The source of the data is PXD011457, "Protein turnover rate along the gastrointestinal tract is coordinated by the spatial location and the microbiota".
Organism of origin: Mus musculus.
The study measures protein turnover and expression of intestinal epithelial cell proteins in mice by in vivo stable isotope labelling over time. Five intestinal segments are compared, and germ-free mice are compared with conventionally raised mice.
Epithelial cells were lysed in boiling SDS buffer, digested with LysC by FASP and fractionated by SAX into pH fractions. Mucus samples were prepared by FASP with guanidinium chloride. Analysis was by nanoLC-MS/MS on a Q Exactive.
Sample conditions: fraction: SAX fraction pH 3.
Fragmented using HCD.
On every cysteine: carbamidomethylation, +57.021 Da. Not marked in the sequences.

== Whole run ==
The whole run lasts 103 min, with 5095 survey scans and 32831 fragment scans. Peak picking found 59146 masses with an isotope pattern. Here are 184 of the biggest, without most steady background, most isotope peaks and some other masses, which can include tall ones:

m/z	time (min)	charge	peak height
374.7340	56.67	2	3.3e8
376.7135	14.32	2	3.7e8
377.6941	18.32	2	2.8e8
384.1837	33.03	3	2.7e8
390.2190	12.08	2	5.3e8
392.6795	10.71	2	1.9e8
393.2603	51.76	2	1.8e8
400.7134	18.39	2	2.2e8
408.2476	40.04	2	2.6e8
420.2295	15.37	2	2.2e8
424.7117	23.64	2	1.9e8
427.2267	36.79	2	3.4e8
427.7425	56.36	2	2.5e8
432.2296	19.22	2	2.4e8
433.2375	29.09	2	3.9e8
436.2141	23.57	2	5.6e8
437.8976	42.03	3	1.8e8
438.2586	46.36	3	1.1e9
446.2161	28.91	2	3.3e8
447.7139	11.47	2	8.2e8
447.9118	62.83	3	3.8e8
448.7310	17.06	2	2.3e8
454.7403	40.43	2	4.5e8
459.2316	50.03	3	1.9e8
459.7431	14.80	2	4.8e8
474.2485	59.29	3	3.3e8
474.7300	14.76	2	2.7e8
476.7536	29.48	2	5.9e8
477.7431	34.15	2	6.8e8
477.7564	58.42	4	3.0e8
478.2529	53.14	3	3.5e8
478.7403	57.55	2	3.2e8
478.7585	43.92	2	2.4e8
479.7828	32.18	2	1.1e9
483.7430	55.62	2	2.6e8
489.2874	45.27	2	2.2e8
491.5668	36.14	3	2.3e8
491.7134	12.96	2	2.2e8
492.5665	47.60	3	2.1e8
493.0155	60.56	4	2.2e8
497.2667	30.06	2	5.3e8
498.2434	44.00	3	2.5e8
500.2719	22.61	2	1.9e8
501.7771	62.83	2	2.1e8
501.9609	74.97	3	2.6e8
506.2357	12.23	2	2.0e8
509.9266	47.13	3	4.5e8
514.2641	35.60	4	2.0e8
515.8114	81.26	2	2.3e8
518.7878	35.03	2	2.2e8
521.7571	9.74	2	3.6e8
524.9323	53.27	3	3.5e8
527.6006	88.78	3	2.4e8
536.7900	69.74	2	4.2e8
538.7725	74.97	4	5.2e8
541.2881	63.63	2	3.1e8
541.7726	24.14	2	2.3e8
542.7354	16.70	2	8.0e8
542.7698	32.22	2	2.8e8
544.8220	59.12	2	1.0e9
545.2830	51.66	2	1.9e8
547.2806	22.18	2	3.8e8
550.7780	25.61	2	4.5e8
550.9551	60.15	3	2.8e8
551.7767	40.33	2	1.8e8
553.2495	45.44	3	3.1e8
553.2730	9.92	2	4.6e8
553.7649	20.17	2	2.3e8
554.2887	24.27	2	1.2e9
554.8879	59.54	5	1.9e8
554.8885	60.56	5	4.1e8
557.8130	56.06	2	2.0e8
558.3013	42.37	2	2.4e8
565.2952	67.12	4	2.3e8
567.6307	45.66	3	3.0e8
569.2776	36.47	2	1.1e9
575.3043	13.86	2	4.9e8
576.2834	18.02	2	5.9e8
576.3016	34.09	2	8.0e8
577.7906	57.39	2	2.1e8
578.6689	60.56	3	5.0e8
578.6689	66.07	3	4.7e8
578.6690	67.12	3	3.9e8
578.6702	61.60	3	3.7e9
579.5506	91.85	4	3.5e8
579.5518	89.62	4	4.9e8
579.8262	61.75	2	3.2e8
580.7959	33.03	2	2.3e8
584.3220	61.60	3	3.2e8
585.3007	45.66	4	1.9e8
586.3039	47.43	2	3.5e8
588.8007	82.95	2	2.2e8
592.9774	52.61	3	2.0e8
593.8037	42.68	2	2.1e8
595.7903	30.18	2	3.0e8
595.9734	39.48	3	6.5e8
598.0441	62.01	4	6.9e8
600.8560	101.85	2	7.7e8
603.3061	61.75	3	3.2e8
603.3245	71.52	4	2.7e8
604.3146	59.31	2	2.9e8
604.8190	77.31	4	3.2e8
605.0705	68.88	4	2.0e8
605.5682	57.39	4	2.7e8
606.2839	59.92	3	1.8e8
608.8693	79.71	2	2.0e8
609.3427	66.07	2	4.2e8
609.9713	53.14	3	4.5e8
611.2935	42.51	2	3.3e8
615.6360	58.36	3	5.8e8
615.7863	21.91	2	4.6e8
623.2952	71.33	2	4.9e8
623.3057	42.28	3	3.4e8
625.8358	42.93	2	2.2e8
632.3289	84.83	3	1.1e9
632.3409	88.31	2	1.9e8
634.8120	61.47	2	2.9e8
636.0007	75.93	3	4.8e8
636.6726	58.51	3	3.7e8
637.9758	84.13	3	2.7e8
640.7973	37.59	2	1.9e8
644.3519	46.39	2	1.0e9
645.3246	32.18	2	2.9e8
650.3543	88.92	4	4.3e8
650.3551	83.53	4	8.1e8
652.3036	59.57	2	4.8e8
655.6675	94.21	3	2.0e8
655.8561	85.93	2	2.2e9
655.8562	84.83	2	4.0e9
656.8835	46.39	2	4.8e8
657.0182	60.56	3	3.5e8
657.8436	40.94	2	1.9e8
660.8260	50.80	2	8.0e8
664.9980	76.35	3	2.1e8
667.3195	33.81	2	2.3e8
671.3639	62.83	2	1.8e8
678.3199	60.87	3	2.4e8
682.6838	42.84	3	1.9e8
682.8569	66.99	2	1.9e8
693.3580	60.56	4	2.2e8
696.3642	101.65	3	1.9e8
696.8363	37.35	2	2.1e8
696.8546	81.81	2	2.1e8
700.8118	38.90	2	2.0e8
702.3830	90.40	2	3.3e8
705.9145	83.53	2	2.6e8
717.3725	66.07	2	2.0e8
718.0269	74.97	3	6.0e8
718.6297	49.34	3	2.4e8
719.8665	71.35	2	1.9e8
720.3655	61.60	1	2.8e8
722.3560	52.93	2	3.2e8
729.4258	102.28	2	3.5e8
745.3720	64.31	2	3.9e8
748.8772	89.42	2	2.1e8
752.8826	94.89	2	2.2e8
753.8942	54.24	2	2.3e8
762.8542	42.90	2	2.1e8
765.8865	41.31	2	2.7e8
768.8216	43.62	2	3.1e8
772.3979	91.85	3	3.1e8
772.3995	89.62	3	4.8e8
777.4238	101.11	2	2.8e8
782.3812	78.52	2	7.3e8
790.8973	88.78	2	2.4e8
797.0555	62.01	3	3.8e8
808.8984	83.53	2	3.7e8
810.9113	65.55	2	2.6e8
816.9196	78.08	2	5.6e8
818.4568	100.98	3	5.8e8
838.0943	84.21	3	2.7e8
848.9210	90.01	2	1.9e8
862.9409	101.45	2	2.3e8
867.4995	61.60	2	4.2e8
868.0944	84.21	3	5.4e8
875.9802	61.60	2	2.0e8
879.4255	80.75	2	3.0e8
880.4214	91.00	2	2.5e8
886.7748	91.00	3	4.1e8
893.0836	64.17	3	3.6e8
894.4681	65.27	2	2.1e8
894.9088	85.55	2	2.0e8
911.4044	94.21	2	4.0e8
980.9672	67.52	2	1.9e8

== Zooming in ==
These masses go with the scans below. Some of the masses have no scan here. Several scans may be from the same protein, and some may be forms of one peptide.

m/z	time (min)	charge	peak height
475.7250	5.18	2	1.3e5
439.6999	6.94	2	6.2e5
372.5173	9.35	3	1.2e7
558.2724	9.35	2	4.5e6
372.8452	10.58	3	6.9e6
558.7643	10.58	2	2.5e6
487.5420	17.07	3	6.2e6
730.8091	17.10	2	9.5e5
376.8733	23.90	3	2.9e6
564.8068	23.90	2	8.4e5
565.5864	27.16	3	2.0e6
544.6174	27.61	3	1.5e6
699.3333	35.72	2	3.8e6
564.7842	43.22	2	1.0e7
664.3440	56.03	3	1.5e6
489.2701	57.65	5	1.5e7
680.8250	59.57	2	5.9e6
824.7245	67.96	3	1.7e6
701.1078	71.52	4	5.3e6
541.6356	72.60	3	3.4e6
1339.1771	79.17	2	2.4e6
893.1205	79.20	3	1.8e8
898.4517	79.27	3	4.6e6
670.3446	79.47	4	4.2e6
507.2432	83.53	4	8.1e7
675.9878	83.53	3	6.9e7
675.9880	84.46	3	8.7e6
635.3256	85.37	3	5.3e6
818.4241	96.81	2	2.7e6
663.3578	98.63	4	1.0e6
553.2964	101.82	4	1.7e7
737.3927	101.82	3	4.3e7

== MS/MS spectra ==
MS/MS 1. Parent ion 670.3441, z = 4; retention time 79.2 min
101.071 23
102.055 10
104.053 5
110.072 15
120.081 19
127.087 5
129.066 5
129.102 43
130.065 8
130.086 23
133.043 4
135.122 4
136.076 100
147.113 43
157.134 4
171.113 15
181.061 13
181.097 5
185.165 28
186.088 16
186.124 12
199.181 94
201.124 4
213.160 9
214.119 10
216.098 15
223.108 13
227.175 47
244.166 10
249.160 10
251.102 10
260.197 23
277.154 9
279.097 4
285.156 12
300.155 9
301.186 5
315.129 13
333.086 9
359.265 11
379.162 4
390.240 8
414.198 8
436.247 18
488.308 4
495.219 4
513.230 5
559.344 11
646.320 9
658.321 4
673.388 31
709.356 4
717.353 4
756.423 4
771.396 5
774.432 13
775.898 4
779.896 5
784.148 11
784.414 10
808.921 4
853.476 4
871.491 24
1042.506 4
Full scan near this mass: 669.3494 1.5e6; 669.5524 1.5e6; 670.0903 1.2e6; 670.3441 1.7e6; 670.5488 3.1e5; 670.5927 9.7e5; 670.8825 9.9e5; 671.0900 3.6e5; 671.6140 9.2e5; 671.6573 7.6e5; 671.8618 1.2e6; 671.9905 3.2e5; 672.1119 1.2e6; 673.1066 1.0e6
Rank 1: ILYSQCGDVMRALGQNPTNAEVLK picked at isotope +1
Match confidence: good, 90%
Protein: Myosin light polypeptide 6 (Myl6, Q60605)
Peaks accounted for: y1 +K at 147.113 | y2 +L at 260.197 | y3 +V at 359.265 | y4 +E at 488.308 | y5 +A at 559.344 | y6 +N at 673.388 | y7 +T at 774.432 | y8 +P at 871.491 | y8++ at 436.247 | b2 +IL at 227.175 | b3 +Y at 390.240 | y1-H2O at 129.102 | y1-NH3 at 130.086 | y7-H2O at 756.423 | y8-H2O at 853.476 | a2 at 199.181 | LG internal at 171.113 | VL-CO internal at 185.165 | GQ internal at 186.088 | VL internal at 213.160 | SQ internal at 216.098 | YS-CO internal at 223.108 | LY-CO internal at 249.160 | YS internal at 251.102 | LY internal at 277.154 | AEV internal at 300.155 | NAE internal at 315.129 | CGD internal at 333.086 | YSQ internal at 379.162 | NAEV internal at 414.198 | PTNAE internal at 513.230 | Q immonium at 101.071 | E immonium at 102.055 | M immonium at 104.053 | C(cam) immonium at 133.043 | Y immonium at 136.076

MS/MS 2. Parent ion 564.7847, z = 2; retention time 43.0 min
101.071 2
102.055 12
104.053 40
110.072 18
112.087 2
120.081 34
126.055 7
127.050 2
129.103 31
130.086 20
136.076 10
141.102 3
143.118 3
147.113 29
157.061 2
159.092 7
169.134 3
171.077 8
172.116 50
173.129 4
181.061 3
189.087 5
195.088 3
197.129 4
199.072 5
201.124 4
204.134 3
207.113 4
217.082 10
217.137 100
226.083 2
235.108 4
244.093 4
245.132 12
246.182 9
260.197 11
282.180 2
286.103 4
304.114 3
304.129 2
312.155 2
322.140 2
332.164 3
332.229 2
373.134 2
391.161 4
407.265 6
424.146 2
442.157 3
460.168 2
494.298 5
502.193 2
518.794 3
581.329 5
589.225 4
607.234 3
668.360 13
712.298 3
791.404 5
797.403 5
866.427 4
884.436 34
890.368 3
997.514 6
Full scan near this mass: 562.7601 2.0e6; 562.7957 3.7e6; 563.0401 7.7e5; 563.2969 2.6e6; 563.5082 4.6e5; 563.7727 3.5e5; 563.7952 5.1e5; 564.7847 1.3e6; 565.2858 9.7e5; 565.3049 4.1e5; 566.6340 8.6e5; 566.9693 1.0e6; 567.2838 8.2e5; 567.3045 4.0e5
Rank 1: MLSESSSFLK
Match confidence: firm, 99%
Protein: C1GALT1-specific chaperone 1 (C1galt1c1, Q9JMG2)
Peaks accounted for: y1 +K at 147.113 | y2 +L at 260.197 | y3 +F at 407.265 | y4 +S at 494.298 | y5 +S at 581.329 | y6 +S at 668.360 | y7 +E at 797.403 | y8 +S at 884.436 | y9 +L at 997.514 | b2 +ML at 245.132 | b3 +S at 332.164 | y1-H2O at 129.103 | y1-NH3 at 130.086 | y8-H2O at 866.427 | a2 at 217.137 | LS-CO internal at 173.129 | SE-CO internal at 189.087 | SE-H2O internal at 199.072 | LS internal at 201.124 | SF-CO internal at 207.113 | SE internal at 217.082 | SF internal at 235.108 | SES-H2O internal at 286.103 | SES internal at 304.114 | SSF-H2O internal at 304.129 | SSF internal at 322.140 | E immonium at 102.055 | M immonium at 104.053 | F immonium at 120.081

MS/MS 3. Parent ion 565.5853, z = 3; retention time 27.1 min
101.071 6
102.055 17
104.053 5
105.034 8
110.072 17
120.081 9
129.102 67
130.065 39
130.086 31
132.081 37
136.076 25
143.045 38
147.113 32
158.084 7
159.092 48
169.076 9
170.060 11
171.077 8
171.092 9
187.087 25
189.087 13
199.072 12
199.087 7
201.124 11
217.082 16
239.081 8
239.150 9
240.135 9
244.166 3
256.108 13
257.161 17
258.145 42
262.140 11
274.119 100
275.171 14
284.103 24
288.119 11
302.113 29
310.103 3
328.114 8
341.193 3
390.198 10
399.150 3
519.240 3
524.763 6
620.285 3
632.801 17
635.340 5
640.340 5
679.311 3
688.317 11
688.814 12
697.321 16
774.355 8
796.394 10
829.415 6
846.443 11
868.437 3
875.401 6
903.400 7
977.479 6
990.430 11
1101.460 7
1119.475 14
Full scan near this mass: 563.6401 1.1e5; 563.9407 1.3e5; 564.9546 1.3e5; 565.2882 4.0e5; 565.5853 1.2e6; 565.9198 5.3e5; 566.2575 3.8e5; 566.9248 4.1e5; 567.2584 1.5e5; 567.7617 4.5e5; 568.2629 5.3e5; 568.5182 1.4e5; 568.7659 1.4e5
Rank 1: DWESEAMGRKDDQK
Match confidence: firm, 99%
Protein: Cordon-bleu protein-like 1 (Cobll1, Q3UMF0)
Peaks accounted for: y1 +K at 147.113 | y2 +Q at 275.171 | y3 +D at 390.198 | y7 at 846.443 | y8 +M at 977.479 | y9++ +A at 524.763 | y11++ +SE at 632.801 | y12++ +E at 697.321 | b2 +DW at 302.113 | y1-H2O at 129.102 | y1-NH3 at 130.086 | y2-H2O at 257.161 | y2-NH3 at 258.145 | y3-NH3++ at 187.087 | y7-NH3 at 829.415 | y12-H2O++ at 688.317 | y12-NH3++ at 688.814 | b2-H2O at 284.103 | a2 at 274.119 | ES-CO internal at 189.087 | ES-H2O internal at 199.072 | ES internal at 217.082 | SEA internal at 288.119 | Q immonium at 101.071 | E immonium at 102.055 | M immonium at 104.053 | W immonium at 159.092

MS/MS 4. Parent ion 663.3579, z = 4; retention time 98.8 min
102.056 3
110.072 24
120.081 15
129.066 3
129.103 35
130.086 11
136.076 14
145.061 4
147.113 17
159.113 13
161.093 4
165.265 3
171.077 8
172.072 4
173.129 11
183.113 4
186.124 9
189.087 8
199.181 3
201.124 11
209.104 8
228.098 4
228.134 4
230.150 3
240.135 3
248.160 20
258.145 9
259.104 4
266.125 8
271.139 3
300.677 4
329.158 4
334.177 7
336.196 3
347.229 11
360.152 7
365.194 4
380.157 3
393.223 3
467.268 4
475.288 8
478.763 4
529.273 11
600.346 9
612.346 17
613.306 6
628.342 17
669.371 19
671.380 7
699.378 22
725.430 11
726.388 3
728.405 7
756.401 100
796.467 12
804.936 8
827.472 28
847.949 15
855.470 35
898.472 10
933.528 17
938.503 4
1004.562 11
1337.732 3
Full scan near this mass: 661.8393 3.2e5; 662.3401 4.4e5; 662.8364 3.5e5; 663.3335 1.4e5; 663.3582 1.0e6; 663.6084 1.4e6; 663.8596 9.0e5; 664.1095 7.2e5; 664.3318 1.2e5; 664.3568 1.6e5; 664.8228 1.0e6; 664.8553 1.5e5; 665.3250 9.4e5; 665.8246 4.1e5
Rank 1: DGRISVAGVTSGNVGYLAHAIHQVTK
Match confidence: firm, 99%
Protein: Aspartate aminotransferase, mitochondrial (Got2, P05202)
Peaks accounted for: y1 +K at 147.113 | y2 +T at 248.160 | y3 +V at 347.229 | y4 +Q at 475.288 | y5 +H at 612.346 | y6 +I at 725.430 | y7 +A at 796.467 | y8 +H at 933.528 | y8++ at 467.268 | y9 +A at 1004.562 | y12 +GYL at 1337.732 | y12++ at 669.371 | y16++ at 847.949 | y17++ +T at 898.472 | b3 +DGR at 329.158 | b5 +IS at 529.273 | b6 +V at 628.342 | b7 +A at 699.378 | b8 +G at 756.401 | b9 +V at 855.470 | b10++ +T at 478.763 | y1-H2O at 129.103 | y1-NH3 at 130.086 | y2-H2O at 230.150 | b10-H2O at 938.503 | a2 at 145.061 | a6 at 600.346 | a7 at 671.380 | a8 at 728.405 | a9 at 827.472 | AG internal at 129.066 | TS-CO internal at 161.093 | TS-H2O internal at 171.077 | GN internal at 172.072 | IS-CO internal at 173.129 | IS-H2O internal at 183.113 | TS internal at 189.087 | IS internal at 201.124 | AH internal at 209.104 | QV internal at 228.134 | SVA-H2O internal at 240.135 | SVA internal at 258.145 | SGN internal at 259.104 | HQ internal at 266.125 | GNV internal at 271.139 | GYL internal at 334.177 | TSGN internal at 360.152 | HQV internal at 365.194 | LAHA internal at 393.223 | H immonium at 110.072 | Y immonium at 136.076

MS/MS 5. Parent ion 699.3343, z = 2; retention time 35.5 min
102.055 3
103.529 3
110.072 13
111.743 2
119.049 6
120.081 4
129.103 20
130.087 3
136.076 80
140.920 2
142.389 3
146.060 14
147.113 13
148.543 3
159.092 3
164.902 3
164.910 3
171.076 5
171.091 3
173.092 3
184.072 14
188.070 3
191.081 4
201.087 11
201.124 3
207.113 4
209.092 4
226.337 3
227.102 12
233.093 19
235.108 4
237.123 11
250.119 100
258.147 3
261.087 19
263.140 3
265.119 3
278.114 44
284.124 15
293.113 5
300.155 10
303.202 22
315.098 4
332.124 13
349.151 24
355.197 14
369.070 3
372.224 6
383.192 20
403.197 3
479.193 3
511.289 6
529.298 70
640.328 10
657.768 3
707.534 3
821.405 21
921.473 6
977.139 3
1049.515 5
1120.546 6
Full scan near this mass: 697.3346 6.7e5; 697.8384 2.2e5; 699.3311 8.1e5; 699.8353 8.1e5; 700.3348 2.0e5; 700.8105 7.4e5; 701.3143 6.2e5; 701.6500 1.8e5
Rank 1: NYAEVYEPEGVK
Match confidence: firm, 99%
Protein: Chloride anion exchanger (Slc26a3, Q9WVC8)
Peaks accounted for: y1 +K at 147.113 | y3 +GV at 303.202 | y5 +PE at 529.298 | y7 +YE at 821.405 | y9 +EV at 1049.515 | y10 +A at 1120.546 | b2 +NY at 278.114 | b3 +A at 349.151 | y1-H2O at 129.103 | y1-NH3 at 130.087 | y5-H2O at 511.289 | y6-H2O at 640.328 | b2-NH3 at 261.087 | b3-NH3 at 332.124 | a2 at 250.119 | AE-CO internal at 173.092 | AE internal at 201.087 | YA-CO internal at 207.113 | EP-H2O internal at 209.092 | EP internal at 227.102 | YA internal at 235.108 | VY internal at 263.140 | YE-CO internal at 265.119 | PEG internal at 284.124 | YE internal at 293.113 | AEV internal at 300.155 | PEGV internal at 383.192 | E immonium at 102.055 | Y immonium at 136.076

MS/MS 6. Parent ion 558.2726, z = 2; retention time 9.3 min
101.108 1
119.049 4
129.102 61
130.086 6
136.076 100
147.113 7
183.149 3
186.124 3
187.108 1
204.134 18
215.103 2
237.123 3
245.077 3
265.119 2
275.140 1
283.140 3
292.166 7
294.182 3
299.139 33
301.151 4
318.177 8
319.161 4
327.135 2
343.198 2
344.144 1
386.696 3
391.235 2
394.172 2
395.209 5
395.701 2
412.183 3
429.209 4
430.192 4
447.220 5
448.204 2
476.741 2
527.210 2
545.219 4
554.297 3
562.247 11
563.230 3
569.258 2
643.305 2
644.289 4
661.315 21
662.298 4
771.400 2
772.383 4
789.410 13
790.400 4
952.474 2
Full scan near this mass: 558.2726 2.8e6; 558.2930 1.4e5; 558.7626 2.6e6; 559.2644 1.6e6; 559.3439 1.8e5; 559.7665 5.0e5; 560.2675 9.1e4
Rank 1: YYKVDENGK
Match confidence: firm, 99%
Protein: Ubiquitin-ribosomal protein eS31 fusion protein (Rps27a, P62983)
Peaks accounted for: y1 +K at 147.113 | y2 +G at 204.134 | y3 +N at 318.177 | y4 +E at 447.220 | y5 +D at 562.247 | y6 +V at 661.315 | y7 +K at 789.410 | y7++ at 395.209 | y8 +Y at 952.474 | y8++ at 476.741 | b2 +YY at 327.135 | b4 +KV at 554.297 | y1-H2O at 129.102 | y1-NH3 at 130.086 | y2-H2O at 186.124 | y2-NH3 at 187.108 | y3-NH3 at 301.151 | y4-H2O at 429.209 | y4-NH3 at 430.192 | y5-NH3 at 545.219 | y6-H2O at 643.305 | y6-NH3 at 644.289 | y7-H2O at 771.400 | y7-NH3 at 772.383 | y7-NH3++ at 386.696 | a2 at 299.139 | VD internal at 215.103 | DE internal at 245.077 | YK internal at 292.166 | KVD internal at 343.198 | VDE internal at 344.144 | YKV internal at 391.235 | K immonium at 101.108 | Y immonium at 136.076

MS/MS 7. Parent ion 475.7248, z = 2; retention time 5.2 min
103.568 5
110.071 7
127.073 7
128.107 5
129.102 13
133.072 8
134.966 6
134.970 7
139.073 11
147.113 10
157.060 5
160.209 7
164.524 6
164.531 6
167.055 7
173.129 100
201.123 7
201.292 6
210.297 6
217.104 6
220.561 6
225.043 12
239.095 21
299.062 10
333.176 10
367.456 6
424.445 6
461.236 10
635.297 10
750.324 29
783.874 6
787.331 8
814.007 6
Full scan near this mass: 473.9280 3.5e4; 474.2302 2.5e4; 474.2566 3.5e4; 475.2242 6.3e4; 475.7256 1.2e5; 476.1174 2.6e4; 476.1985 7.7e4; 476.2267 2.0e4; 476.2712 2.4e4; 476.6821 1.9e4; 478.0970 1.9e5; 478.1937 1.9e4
Rank 1: SLDSSGAGEK
Match confidence: firm, 99%
Protein: Bcl-2-like protein 13 (Bcl2l13, P59017)
Peaks accounted for: y1 +K at 147.113 | y3 +GE at 333.176 | y5 +GA at 461.236 | y7 +SS at 635.297 | y8 +D at 750.324 | b2 +SL at 201.123 | y1-H2O at 129.102 | a2 at 173.129

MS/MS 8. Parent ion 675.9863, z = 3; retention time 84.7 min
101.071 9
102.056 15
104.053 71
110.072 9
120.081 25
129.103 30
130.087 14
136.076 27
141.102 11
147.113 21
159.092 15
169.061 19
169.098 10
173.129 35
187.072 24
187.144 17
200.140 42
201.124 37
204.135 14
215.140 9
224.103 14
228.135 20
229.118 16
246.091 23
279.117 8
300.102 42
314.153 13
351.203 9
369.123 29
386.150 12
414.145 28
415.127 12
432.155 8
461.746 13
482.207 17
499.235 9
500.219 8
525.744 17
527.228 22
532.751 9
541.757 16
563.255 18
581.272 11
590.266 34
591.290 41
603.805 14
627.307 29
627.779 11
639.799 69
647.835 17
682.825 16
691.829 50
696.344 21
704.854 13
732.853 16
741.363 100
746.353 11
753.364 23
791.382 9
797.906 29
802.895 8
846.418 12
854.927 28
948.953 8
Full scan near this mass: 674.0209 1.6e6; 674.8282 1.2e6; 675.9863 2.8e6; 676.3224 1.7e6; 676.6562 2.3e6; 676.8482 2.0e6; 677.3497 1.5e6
Rank 1: EGMNIVEAMERFGSRN[Deamidated]GK
Match confidence: good, 95%
Protein: Peptidyl-prolyl cis-trans isomerase A (Ppia, P17742)
Peaks accounted for: y1 +K at 147.113 | y2 +G at 204.135 | y8++ at 461.746 | y11++ +AME at 627.307 | y12++ +E at 691.829 | y13++ +V at 741.363 | y14++ +I at 797.906 | y15++ +N at 854.927 | y17++ +GM at 948.953 | b2 +EG at 187.072 | b4 +MN at 432.155 | y1-H2O at 129.103 | y1-NH3 at 130.087 | y12-H2O++ at 682.825 | y13-NH3++ at 732.853 | y15-NH3++ at 846.418 | b2-H2O at 169.061 | b3-H2O at 300.102 | b4-H2O at 414.145 | b4-NH3 at 415.127 | b5-H2O at 527.228 | a1 at 102.056 | NI-CO internal at 200.140 | VE-CO internal at 201.124 | NI internal at 228.135 | VE internal at 229.118 | MN internal at 246.091 | M immonium at 104.053 | F immonium at 120.081

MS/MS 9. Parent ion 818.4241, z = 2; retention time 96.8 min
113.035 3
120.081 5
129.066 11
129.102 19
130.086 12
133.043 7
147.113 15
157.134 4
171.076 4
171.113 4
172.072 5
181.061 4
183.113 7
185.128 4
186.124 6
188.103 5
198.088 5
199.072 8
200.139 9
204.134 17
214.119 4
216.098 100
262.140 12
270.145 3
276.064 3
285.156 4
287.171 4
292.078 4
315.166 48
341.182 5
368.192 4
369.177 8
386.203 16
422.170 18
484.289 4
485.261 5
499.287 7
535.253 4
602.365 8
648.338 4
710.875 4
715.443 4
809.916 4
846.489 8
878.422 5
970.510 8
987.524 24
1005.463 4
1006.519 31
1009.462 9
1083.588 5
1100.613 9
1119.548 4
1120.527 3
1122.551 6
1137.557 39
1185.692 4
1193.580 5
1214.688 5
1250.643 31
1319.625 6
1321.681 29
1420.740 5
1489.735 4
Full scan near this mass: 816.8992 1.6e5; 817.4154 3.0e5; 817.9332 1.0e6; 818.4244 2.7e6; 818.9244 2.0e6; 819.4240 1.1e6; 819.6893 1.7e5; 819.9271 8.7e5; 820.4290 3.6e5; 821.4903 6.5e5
Rank 1: TNVALMCMLREIGK
Match confidence: firm, 99%
Protein: U5 small nuclear ribonucleoprotein 200 kDa helicase (Snrnp200, Q6P4T2)
Peaks accounted for: y1 +K at 147.113 | y2 +G at 204.134 | y5 +REI at 602.365 | y6 +L at 715.443 | y7 +M at 846.489 | y8 +C at 1006.519 | y9 +M at 1137.557 | y10 +L at 1250.643 | y11 +A at 1321.681 | y12 +V at 1420.740 | y12++ at 710.875 | b2 +TN at 216.098 | b3 +V at 315.166 | b4 +A at 386.203 | b5 +L at 499.287 | b11 at 1319.625 | b13 +IG at 1489.735 | y1-H2O at 129.102 | y1-NH3 at 130.086 | y2-H2O at 186.124 | y9-H2O at 1119.548 | y9-NH3 at 1120.527 | b2-H2O at 198.088 | b2-NH3 at 199.072 | b4-H2O at 368.192 | b4-NH3 at 369.177 | a2 at 188.103 | a3 at 287.171 | p-NH3++ at 809.916 | AL-CO internal at 157.134 | VA internal at 171.113 | AL internal at 185.128 | NV internal at 214.119 | NVA internal at 285.156 | MC internal at 292.078 | C(cam) immonium at 133.043

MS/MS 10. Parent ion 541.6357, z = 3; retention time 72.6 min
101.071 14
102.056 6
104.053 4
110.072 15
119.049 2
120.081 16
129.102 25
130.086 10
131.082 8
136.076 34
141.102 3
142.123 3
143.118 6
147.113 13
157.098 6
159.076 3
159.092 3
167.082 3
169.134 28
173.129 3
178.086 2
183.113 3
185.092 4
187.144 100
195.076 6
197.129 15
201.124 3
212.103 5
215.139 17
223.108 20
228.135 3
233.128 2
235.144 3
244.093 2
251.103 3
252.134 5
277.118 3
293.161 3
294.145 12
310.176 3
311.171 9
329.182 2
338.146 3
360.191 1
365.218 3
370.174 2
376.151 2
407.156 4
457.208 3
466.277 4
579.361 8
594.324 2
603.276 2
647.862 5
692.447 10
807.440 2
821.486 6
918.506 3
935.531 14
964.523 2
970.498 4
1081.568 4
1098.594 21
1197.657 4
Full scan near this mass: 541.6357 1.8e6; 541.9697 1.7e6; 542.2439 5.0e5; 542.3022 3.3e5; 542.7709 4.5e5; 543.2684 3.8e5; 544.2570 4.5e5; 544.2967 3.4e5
Rank 1: TLNPVYNEILRYK
Match confidence: firm, 99%
Protein: Synaptotagmin-like protein 2 (Sytl2, Q99N50)
Peaks accounted for: y1 +K at 147.113 | y2 +Y at 310.176 | y3 +R at 466.277 | y4 +L at 579.361 | y5 +I at 692.447 | y6 +E at 821.486 | y7 +N at 935.531 | y8 +Y at 1098.594 | y9 +V at 1197.657 | y10++ +P at 647.862 | b2 +TL at 215.139 | b3 +N at 329.182 | y1-H2O at 129.102 | y1-NH3 at 130.086 | y7-NH3 at 918.506 | y8-NH3 at 1081.568 | b2-H2O at 197.129 | b3-H2O at 311.171 | a2 at 187.144 | NP internal at 212.103 | LN internal at 228.135 | NE internal at 244.093 | PVY internal at 360.191 | YNE internal at 407.156 | PVYNE internal at 603.276 | E immonium at 102.056 | Y immonium at 136.076

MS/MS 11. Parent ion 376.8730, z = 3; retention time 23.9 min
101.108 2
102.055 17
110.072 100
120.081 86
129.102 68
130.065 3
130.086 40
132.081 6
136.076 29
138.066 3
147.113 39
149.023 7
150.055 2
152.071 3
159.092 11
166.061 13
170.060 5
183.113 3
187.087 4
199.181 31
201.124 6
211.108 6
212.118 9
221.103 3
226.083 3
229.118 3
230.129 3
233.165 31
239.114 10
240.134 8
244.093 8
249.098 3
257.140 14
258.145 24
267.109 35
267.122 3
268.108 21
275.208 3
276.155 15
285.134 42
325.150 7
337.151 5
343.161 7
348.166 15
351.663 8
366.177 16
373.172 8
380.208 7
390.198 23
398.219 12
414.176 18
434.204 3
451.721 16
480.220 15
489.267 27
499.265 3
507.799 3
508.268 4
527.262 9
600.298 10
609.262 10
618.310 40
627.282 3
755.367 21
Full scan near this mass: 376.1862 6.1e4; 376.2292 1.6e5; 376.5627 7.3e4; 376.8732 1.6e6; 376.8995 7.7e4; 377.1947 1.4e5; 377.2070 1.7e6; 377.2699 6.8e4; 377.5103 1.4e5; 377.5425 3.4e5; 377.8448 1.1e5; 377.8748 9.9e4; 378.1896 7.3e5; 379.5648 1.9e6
Rank 1: ILFHEVNEK
Match confidence: firm, 99%
Protein: Mixed lineage kinase domain-like protein (Mlkl, Q9D2Y4)
Peaks accounted for: y1 +K at 147.113 | y2 +E at 276.155 | y3 +N at 390.198 | y4 +V at 489.267 | y5 +E at 618.310 | y6 +H at 755.367 | y7++ +F at 451.721 | y8++ +L at 508.268 | y1-H2O at 129.102 | y1-NH3 at 130.086 | y2-H2O at 258.145 | y3-NH3 at 373.172 | y3-NH3++ at 187.087 | y5-H2O at 600.298 | a2 at 199.181 | EV-CO internal at 201.124 | EV-H2O internal at 211.108 | NE-H2O internal at 226.083 | EV internal at 229.118 | HE-CO internal at 239.114 | NE internal at 244.093 | HE-H2O internal at 249.098 | FH-CO internal at 257.140 | HE internal at 267.109 | FH internal at 285.134 | EVN-H2O internal at 325.150 | EVN internal at 343.161 | HEV-H2O internal at 348.166 | HEV internal at 366.177 | LFH internal at 398.219 | FHE internal at 414.176 | HEVN internal at 480.220 | LFHE internal at 527.262 | K immonium at 101.108 | E immonium at 102.055 | H immonium at 110.072 | F immonium at 120.081

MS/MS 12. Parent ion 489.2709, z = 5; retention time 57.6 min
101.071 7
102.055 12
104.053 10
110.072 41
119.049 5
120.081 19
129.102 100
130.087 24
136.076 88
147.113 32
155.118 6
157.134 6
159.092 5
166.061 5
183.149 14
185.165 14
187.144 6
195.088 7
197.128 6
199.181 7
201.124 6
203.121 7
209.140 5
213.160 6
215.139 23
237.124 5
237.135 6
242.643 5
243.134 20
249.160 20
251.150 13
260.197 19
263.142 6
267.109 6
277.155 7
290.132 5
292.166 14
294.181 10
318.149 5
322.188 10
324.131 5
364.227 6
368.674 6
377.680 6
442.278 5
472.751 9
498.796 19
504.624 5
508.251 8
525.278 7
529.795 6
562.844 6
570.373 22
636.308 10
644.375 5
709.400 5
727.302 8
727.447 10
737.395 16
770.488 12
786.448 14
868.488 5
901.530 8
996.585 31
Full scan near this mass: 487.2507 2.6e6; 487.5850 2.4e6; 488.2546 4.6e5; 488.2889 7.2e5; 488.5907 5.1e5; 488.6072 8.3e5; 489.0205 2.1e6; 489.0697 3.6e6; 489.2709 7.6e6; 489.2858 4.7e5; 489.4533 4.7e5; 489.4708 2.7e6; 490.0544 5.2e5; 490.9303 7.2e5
Rank 1: ALHGEQYLELYKPLPRSGELK picked at isotope +1
Match confidence: good, 90%
Protein: Peroxisomal multifunctional enzyme type 2 (Hsd17b4, P51660)
Peaks accounted for: y1 +K at 147.113 | y2 +L at 260.197 | y7 at 786.448 | y9 +PL at 996.585 | y9++ at 498.796 | y10++ +K at 562.844 | y11++ +Y at 644.375 | b3 +ALH at 322.188 | b5 +GE at 508.251 | b6 +Q at 636.308 | y1-H2O at 129.102 | y1-NH3 at 130.087 | a2 at 157.134 | HGE internal at 324.131 | Q immonium at 101.071 | E immonium at 102.055 | H immonium at 110.072 | Y immonium at 136.076

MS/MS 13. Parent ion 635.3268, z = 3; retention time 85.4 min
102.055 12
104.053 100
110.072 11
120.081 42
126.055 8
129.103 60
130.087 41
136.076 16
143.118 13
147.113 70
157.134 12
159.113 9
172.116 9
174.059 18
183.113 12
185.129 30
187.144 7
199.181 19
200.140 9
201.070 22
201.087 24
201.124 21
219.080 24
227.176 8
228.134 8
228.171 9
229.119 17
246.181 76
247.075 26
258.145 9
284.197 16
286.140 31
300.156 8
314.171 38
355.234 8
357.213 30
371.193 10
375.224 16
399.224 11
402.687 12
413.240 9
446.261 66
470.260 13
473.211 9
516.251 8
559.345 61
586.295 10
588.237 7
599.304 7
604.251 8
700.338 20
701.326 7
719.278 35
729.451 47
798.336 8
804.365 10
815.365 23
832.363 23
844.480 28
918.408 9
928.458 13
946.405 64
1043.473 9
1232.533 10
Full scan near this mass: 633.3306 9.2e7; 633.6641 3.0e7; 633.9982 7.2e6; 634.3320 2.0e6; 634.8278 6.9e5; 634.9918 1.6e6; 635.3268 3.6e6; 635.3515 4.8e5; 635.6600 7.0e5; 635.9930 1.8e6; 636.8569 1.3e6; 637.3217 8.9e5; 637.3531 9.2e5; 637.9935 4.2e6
Rank 1: MDNSRDLNLDGIIAEVK picked at isotope +1
Match confidence: firm, 99%
Protein: Keratin, type II cuticular Hb4 (Krt84, Q99M73) (or a close relative)
Peaks accounted for: y1 +K at 147.113 | y2 +V at 246.181 | y3 +E at 375.224 | y4 +A at 446.261 | y5 +I at 559.345 | y7 +GI at 729.451 | y8 +D at 844.480 | b2 +MD at 247.075 | b5 +NSR at 604.251 | b6 +D at 719.278 | b7 +L at 832.363 | b8 +N at 946.405 | y1-H2O at 129.103 | y1-NH3 at 130.087 | y2-H2O at 228.171 | y3-H2O at 357.213 | a2 at 219.080 | a7 at 804.365 | a8 at 918.408 | IA-CO internal at 157.134 | IA internal at 185.129 | II-CO internal at 199.181 | LN-CO internal at 200.140 | AE internal at 201.087 | DL-CO internal at 201.124 | II internal at 227.176 | LN internal at 228.134 | DL internal at 229.119 | GII internal at 284.197 | LDG internal at 286.140 | AEV internal at 300.156 | IAE internal at 314.171 | GIIA internal at 355.234 | LDGI internal at 399.224 | IAEV internal at 413.240 | DNSR internal at 473.211 | E immonium at 102.055 | M immonium at 104.053

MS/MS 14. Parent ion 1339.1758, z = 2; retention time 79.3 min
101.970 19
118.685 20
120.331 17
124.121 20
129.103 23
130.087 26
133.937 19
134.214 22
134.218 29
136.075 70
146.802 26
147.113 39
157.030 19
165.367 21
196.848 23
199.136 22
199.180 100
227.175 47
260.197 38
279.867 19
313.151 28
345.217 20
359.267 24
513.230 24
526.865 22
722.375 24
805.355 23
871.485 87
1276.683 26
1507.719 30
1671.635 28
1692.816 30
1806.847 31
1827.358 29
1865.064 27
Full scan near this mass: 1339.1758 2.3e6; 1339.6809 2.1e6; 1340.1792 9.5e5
Rank 1: ILYSQCGDVMRALGQNPTNAEVLK
Match confidence: good, 90%
Protein: Myosin light polypeptide 6 (Myl6, Q60605)
Peaks accounted for: y1 +K at 147.113 | y2 +L at 260.197 | y3 +V at 359.267 | y8 at 871.485 | b2 +IL at 227.175 | b15 at 1692.816 | b16 +N at 1806.847 | y1-H2O at 129.103 | y1-NH3 at 130.087 | b7-NH3 at 805.355 | a2 at 199.180 | NPT internal at 313.151 | PTNAE internal at 513.230 | Y immonium at 136.075

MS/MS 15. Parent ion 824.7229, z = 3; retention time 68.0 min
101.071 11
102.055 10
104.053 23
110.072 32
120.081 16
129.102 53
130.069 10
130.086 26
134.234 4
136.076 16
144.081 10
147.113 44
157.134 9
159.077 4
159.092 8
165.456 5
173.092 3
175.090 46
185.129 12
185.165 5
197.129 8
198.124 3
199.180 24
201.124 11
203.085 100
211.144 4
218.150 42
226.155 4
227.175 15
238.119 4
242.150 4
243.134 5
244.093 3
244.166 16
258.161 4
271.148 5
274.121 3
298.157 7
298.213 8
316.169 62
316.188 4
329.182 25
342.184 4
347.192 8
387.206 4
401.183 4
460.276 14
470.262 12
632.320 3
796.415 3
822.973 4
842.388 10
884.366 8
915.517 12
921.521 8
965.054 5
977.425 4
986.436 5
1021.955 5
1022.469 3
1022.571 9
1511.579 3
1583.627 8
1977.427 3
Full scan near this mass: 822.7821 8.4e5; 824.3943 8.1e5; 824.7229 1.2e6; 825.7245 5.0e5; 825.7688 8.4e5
Rank 1: MALLASNSCFIRCN[Deamidated]EAGDIEAK picked at isotope +1
Match confidence: fair, 70%
Alternatives: MALLASN[Deamidated]SCFIRCNEAGDIEAK picked at isotope +1 (speculative, 15%)
Protein: Protein FRG1 (Frg1, P97376)
Peaks accounted for, assuming the first: y1 +K at 147.113 | y2 +A at 218.150 | y3 +E at 347.192 | y4 +I at 460.276 | y6 +GD at 632.320 | y17++ at 986.436 | y18++ +A at 1021.955 | b2 +MA at 203.085 | b3 +L at 316.169 | y1-H2O at 129.102 | y1-NH3 at 130.086 | y2-NH3 at 201.124 | y3-H2O at 329.182 | y17-H2O++ at 977.425 | b3-H2O at 298.157 | a2 at 175.090 | AL-CO internal at 157.134 | AS internal at 159.077 | AL internal at 185.129 | LL-CO internal at 199.180 | LL internal at 227.175 | IE internal at 243.134 | AGD internal at 244.093 | ALL internal at 298.213 | E immonium at 102.055 | M immonium at 104.053 | F immonium at 120.081

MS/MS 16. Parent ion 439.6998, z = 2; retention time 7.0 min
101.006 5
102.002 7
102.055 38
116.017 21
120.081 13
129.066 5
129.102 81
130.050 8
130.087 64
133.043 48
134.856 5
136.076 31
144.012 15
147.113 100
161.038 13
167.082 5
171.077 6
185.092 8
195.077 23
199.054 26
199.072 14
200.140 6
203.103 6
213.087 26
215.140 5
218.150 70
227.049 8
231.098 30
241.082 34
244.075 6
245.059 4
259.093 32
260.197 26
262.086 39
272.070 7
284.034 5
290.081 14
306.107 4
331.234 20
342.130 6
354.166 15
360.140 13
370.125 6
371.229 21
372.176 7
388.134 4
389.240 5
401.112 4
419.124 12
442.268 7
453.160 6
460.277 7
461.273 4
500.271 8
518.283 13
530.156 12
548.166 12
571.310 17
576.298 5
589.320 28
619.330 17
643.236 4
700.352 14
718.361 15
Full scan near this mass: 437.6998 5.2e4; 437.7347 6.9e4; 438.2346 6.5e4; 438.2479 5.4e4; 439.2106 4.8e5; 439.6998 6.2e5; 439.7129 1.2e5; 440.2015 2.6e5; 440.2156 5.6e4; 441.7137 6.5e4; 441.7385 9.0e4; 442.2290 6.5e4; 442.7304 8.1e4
Rank 1: CEEELAK
Match confidence: firm, 99%
Protein: Kinesin-1 heavy chain (Kif5b, Q61768)
Peaks accounted for: y1 +K at 147.113 | y2 +A at 218.150 | y3 +L at 331.234 | y4 +E at 460.277 | y5 +E at 589.320 | y6 +E at 718.361 | b2 +CE at 290.081 | b3 +E at 419.124 | b4 +E at 548.166 | y1-H2O at 129.102 | y1-NH3 at 130.087 | y2-H2O at 200.140 | y4-H2O at 442.268 | y5-H2O at 571.310 | y6-H2O at 700.352 | b2-H2O at 272.070 | b3-H2O at 401.112 | b4-H2O at 530.156 | b5-H2O at 643.236 | a1 at 133.043 | a2 at 262.086 | EEL-H2O internal at 354.166 | EEE-H2O internal at 370.125 | EEL internal at 372.176 | EEE internal at 388.134 | E immonium at 102.055
Further peaks fit a co-eluting peptide: EETEELK, 2+, precursor 439.21. Ions: b2 at 259.093 | y2 at 260.197 | b3 at 360.140 | y3 at 389.240 | y4 at 518.283 | y5 at 619.330

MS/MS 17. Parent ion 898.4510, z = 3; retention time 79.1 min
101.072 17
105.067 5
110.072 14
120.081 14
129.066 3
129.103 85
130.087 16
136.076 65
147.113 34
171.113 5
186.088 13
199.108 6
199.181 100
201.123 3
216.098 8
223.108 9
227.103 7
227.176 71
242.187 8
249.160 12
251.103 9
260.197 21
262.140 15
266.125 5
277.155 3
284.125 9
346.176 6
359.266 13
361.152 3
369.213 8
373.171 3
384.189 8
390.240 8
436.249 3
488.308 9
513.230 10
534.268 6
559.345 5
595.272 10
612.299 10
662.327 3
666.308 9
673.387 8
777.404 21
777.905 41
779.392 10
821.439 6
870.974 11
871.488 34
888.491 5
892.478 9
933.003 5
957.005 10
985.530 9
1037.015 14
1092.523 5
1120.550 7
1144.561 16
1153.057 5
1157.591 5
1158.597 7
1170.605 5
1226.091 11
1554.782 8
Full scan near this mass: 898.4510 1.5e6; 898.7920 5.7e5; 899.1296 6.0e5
Compared with scan 14, the neutral mass is about 15.99 Da heavier. Shared peaks include scan 14's b2, y1, y2, y3 and y8.
Rank 1: ILYSQCGDVM[Oxidation]RALGQNPTNAEVLK
Match confidence: good, 90%
Protein: Myosin light polypeptide 6 (Myl6, Q60605)
Peaks accounted for: y1 +K at 147.113 | y2 +L at 260.197 | y3 +V at 359.266 | y4 +E at 488.308 | y5 +A at 559.345 | y6 +N at 673.387 | y8 +PT at 871.488 | y8++ at 436.249 | y9 +N at 985.530 | y11 +GQ at 1170.605 | b2 +IL at 227.176 | b3 +Y at 390.240 | y1-H2O at 129.103 | y1-NH3 at 130.087 | y2-H2O at 242.187 | a2 at 199.181 | LG internal at 171.113 | GQ internal at 186.088 | PT internal at 199.108 | SQ internal at 216.098 | YS-CO internal at 223.108 | LY-CO internal at 249.160 | YS internal at 251.103 | LY internal at 277.155 | PTNA internal at 384.189 | PTNAE internal at 513.230 | PTNAEV internal at 612.299 | Q immonium at 101.072 | Y immonium at 136.076

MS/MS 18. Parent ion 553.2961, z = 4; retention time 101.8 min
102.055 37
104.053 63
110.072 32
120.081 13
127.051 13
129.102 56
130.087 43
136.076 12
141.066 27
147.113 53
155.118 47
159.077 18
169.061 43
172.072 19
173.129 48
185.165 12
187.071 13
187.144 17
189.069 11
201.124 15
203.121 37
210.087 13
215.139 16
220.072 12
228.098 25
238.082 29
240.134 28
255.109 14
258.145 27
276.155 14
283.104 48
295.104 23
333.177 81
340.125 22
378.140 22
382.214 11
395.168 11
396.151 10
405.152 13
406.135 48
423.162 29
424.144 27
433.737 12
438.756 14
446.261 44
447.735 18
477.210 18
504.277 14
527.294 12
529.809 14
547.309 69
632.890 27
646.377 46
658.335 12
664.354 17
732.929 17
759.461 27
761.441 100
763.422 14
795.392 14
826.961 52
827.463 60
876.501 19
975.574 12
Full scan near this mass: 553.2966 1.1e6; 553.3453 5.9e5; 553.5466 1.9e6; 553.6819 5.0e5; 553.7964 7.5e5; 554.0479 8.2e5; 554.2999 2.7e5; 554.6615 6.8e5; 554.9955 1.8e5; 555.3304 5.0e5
Rank 1: EGNGTVMGAEIRHVLVTLGEK
Match confidence: firm, 99%
Protein: Myosin light polypeptide 6 (Myl6, Q60605)
Peaks accounted for: y1 +K at 147.113 | y2 +E at 276.155 | y3 +G at 333.177 | y4 +L at 446.261 | y5 +T at 547.309 | y6 +V at 646.377 | y7 +L at 759.461 | y11++ at 632.890 | y13++ +AE at 732.929 | y14++ +G at 761.441 | y15++ +M at 826.961 | y16++ +V at 876.501 | b2 +EG at 187.071 | y1-H2O at 129.102 | y1-NH3 at 130.087 | y2-H2O at 258.145 | b2-H2O at 169.061 | b3-H2O at 283.104 | b4-H2O at 340.125 | a1 at 102.055 | a2 at 159.077 | GN internal at 172.072 | TV-CO internal at 173.129 | TL-CO internal at 187.144 | MG internal at 189.069 | TV internal at 201.124 | TL internal at 215.139 | M immonium at 104.053 | H immonium at 110.072 | y15++ 13C at 827.463

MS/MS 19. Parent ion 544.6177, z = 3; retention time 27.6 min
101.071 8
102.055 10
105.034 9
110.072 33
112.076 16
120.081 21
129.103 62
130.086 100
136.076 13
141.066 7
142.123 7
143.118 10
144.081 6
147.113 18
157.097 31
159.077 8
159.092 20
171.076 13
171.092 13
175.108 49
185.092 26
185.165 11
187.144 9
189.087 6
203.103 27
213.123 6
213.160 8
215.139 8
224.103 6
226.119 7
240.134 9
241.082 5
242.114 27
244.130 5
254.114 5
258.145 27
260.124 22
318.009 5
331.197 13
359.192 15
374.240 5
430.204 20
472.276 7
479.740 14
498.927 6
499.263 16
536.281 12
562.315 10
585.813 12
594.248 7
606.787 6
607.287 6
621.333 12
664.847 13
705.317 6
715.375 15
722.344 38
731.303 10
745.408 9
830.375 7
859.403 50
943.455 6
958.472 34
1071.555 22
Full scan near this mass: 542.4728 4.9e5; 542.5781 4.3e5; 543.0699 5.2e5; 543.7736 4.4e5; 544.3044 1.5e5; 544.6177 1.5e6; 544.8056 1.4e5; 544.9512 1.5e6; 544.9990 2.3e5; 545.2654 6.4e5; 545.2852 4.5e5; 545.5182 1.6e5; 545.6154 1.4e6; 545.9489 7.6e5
Rank 1: TTTSAVIVHCMRQK
Match confidence: firm, 99%
Protein: Carboxylesterase 1F (Ces1f, Q91WU0)
Peaks accounted for: y1 +K at 147.113 | y4 +MRQ at 562.315 | y5 +C at 722.344 | y6 +H at 859.403 | y6++ at 430.204 | y7 +V at 958.472 | y7++ at 479.740 | y8 +I at 1071.555 | y8++ at 536.281 | y9++ +V at 585.813 | y10++ +A at 621.333 | y11++ +S at 664.847 | y12++ +T at 715.375 | b2 +TT at 203.103 | y1-H2O at 129.103 | y1-NH3 at 130.086 | y2-NH3 at 258.145 | y5-NH3 at 705.317 | b2-H2O at 185.092 | a2 at 175.108 | SA-H2O internal at 141.066 | SA internal at 159.077 | TS-H2O internal at 171.076 | VI-CO internal at 185.165 | TS internal at 189.087 | VI internal at 213.160 | TSA-H2O internal at 242.114 | TSA internal at 260.124 | TSAV internal at 359.192 | Q immonium at 101.071 | H immonium at 110.072

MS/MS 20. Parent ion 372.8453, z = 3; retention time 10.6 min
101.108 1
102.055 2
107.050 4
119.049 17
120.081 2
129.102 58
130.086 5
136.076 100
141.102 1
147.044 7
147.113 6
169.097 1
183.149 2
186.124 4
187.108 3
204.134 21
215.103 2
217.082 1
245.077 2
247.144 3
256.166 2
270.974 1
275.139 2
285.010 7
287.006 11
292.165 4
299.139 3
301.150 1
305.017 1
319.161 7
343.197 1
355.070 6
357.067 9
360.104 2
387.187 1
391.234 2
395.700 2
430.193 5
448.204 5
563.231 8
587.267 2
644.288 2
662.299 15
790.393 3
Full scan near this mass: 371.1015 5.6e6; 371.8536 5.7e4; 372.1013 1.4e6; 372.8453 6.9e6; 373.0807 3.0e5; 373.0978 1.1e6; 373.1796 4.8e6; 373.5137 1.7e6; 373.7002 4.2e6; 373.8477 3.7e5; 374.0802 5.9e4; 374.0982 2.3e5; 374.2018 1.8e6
Compared with scan 6, this peptide measures about 0.98 Da heavier. Shared peaks include scan 6's y1 and y2. Moved by the same mass: scan 6's y3 to 319.161, y4 to 448.204, y5 to 563.231, y6 to 662.299, y7 to 790.393.
Rank 1: YYKVDEN[Deamidated]GK
Match confidence: firm, 99%
Protein: Ubiquitin-ribosomal protein eS31 fusion protein (Rps27a, P62983)
Peaks accounted for: y1 +K at 147.113 | y2 +G at 204.134 | y3 +N[Deamidated] at 319.161 | y4 +E at 448.204 | y5 +D at 563.231 | y6 +V at 662.299 | y7 +K at 790.393 | y7++ at 395.700 | y1-H2O at 129.102 | y1-NH3 at 130.086 | y2-H2O at 186.124 | y2-NH3 at 187.108 | y3-H2O at 301.150 | y4-H2O at 430.193 | y6-H2O at 644.288 | y7-NH3++ at 387.187 | a2 at 299.139 | VD internal at 215.103 | DE-CO internal at 217.082 | DE internal at 245.077 | YK internal at 292.165 | KVD internal at 343.197 | DEN[Deamidated] internal at 360.104 | YKV internal at 391.234 | K immonium at 101.108 | E immonium at 102.055 | Y immonium at 136.076

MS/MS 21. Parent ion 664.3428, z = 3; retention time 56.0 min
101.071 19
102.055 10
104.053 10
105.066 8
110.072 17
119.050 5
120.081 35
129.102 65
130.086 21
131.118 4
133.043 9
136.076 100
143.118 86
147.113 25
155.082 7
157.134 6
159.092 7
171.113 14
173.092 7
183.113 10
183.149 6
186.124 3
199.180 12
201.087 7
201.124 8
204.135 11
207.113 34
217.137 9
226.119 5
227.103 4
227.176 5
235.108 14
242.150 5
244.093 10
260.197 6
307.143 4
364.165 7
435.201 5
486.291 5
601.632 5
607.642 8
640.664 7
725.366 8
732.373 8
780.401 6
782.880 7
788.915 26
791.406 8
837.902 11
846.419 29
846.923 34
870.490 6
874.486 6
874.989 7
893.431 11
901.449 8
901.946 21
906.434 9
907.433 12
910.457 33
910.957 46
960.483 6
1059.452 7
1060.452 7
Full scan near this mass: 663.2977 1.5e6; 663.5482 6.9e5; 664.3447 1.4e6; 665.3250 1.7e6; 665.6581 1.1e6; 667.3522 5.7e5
Rank 1: AVQDLCGWRIRSLACGK picked at isotope +1
Match confidence: firm, 99%
Protein: Protein RCC2 (Rcc2, Q8BK67)
Peaks accounted for: y1 +K at 147.113 | y2 +G at 204.135 | y3 +C at 364.165 | y4 +A at 435.201 | y12++ at 732.373 | y13++ +L at 788.915 | y15++ +QD at 910.457 | b2 +AV at 171.113 | y1-H2O at 129.102 | y1-NH3 at 130.086 | y2-H2O at 186.124 | y13-NH3++ at 780.401 | y15-H2O++ at 901.449 | y15-NH3++ at 901.946 | a2 at 143.118 | Q immonium at 101.071 | C(cam) immonium at 133.043 | W immonium at 159.092 | y15++ 13C at 910.957

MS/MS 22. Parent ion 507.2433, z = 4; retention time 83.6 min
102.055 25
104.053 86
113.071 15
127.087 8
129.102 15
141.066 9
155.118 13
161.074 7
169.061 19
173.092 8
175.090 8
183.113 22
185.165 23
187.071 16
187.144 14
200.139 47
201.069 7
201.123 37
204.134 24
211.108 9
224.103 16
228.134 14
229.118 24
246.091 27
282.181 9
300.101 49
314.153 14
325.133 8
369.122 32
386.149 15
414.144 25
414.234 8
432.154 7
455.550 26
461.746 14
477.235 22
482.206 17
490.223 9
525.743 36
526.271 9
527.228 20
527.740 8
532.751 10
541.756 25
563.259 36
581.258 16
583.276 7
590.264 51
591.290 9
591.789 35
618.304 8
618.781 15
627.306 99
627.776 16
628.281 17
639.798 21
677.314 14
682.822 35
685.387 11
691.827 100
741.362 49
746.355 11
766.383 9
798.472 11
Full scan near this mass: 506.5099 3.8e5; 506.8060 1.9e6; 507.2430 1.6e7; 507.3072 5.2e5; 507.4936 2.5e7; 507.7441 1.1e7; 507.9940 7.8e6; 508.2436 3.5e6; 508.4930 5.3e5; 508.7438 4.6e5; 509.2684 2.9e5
The same neutral mass as scan 8, at another charge. The peaks in common include scan 8's b2, b4, y2, y8++, y11++, y12++ and y13++.
Rank 1: EGMNIVEAMERFGSRN[Deamidated]GK
Match confidence: good, 90%
Protein: Peptidyl-prolyl cis-trans isomerase A (Ppia, P17742)
Peaks accounted for: y2 +GK at 204.134 | y7 at 766.383 | y8++ +R at 461.746 | y9++ +E at 526.271 | y10++ +M at 591.789 | y11++ +A at 627.306 | y12++ +E at 691.827 | y13++ +V at 741.362 | b2 +EG at 187.071 | b4 +MN at 432.154 | y1-H2O at 129.102 | y10-NH3++ at 583.276 | y11-H2O++ at 618.304 | y12-H2O++ at 682.822 | b2-H2O at 169.061 | b3-H2O at 300.101 | b4-H2O at 414.144 | b5-H2O at 527.228 | a1 at 102.055 | NI-CO internal at 200.139 | VE-CO internal at 201.123 | VE-H2O internal at 211.108 | NI internal at 228.134 | VE internal at 229.118 | MN internal at 246.091 | M immonium at 104.053

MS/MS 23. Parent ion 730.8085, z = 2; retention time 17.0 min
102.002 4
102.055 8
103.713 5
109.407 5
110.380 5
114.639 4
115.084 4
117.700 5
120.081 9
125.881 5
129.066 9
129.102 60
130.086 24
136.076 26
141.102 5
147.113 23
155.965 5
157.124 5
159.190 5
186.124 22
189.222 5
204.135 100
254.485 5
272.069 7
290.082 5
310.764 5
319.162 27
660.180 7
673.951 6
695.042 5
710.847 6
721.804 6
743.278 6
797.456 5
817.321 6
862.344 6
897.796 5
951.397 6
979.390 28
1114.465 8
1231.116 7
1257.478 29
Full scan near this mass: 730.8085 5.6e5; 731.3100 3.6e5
Rank 1: ECEERGFAYDGK
Match confidence: good, 90%
Protein: Neurolysin, mitochondrial (Nln, Q91YP2)
Peaks accounted for: y1 +K at 147.113 | y2 +G at 204.135 | y3 +D at 319.162 | b2 +EC at 290.082 | b8 at 979.390 | b10 +YD at 1257.478 | y1-H2O at 129.102 | y1-NH3 at 130.086 | y2-H2O at 186.124 | b2-H2O at 272.069 | b6-H2O at 743.278 | a1 at 102.055 | a8 at 951.397 | p-H2O++ at 721.804 | F immonium at 120.081 | Y immonium at 136.076

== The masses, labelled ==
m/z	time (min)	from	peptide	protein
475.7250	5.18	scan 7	SLDSSGAGEK	Bcl2l13
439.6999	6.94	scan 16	CEEELAK	Kif5b
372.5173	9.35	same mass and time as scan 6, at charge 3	YYKVDENGK	Rps27a
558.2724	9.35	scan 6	YYKVDENGK	Rps27a
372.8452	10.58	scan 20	YYKVDEN[Deamidated]GK	Rps27a
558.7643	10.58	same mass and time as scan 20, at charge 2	YYKVDEN[Deamidated]GK	Rps27a
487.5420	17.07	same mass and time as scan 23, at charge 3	ECEERGFAYDGK	Nln
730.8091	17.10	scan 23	ECEERGFAYDGK	Nln
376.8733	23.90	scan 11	ILFHEVNEK	Mlkl
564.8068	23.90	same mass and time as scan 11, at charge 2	ILFHEVNEK	Mlkl
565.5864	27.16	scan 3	DWESEAMGRKDDQK	Cobll1
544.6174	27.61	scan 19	TTTSAVIVHCMRQK	Ces1f
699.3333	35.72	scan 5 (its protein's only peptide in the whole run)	NYAEVYEPEGVK	Slc26a3 (rests on one peptide)
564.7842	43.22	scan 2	MLSESSSFLK	C1galt1c1
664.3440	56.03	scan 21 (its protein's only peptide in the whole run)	AVQDLCGWRIRSLACGK picked at isotope +1	Rcc2 (rests on one peptide)
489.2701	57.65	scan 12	ALHGEQYLELYKPLPRSGELK picked at isotope +1	Hsd17b4
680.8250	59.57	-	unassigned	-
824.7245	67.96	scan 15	MALLASNSCFIRCN[Deamidated]EAGDIEAK picked at isotope +1 (uncertain)	Frg1
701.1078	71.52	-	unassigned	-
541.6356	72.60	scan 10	TLNPVYNEILRYK	Sytl2
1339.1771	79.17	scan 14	ILYSQCGDVMRALGQNPTNAEVLK	Myl6
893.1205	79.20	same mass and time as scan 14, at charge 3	ILYSQCGDVMRALGQNPTNAEVLK	Myl6
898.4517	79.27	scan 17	ILYSQCGDVM[Oxidation]RALGQNPTNAEVLK	Myl6
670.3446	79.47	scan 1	ILYSQCGDVMRALGQNPTNAEVLK picked at isotope +1	Myl6
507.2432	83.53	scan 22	EGMNIVEAMERFGSRN[Deamidated]GK	Ppia
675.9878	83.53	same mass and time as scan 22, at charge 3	EGMNIVEAMERFGSRN[Deamidated]GK	Ppia
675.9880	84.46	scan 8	EGMNIVEAMERFGSRN[Deamidated]GK	Ppia
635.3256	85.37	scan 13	MDNSRDLNLDGIIAEVK picked at isotope +1	Krt84 (or a close relative)
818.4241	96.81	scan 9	TNVALMCMLREIGK	Snrnp200
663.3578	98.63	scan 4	DGRISVAGVTSGNVGYLAHAIHQVTK	Got2
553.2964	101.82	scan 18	EGNGTVMGAEIRHVLVTLGEK	Myl6
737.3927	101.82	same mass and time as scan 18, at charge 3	EGNGTVMGAEIRHVLVTLGEK	Myl6

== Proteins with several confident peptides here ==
- Scans 1, 14, 17 and 18: 2 peptides of Myosin light polypeptide 6 (Myl6, Q60605). These scans cover residues 27-50 and 99-119 of its 151 residues.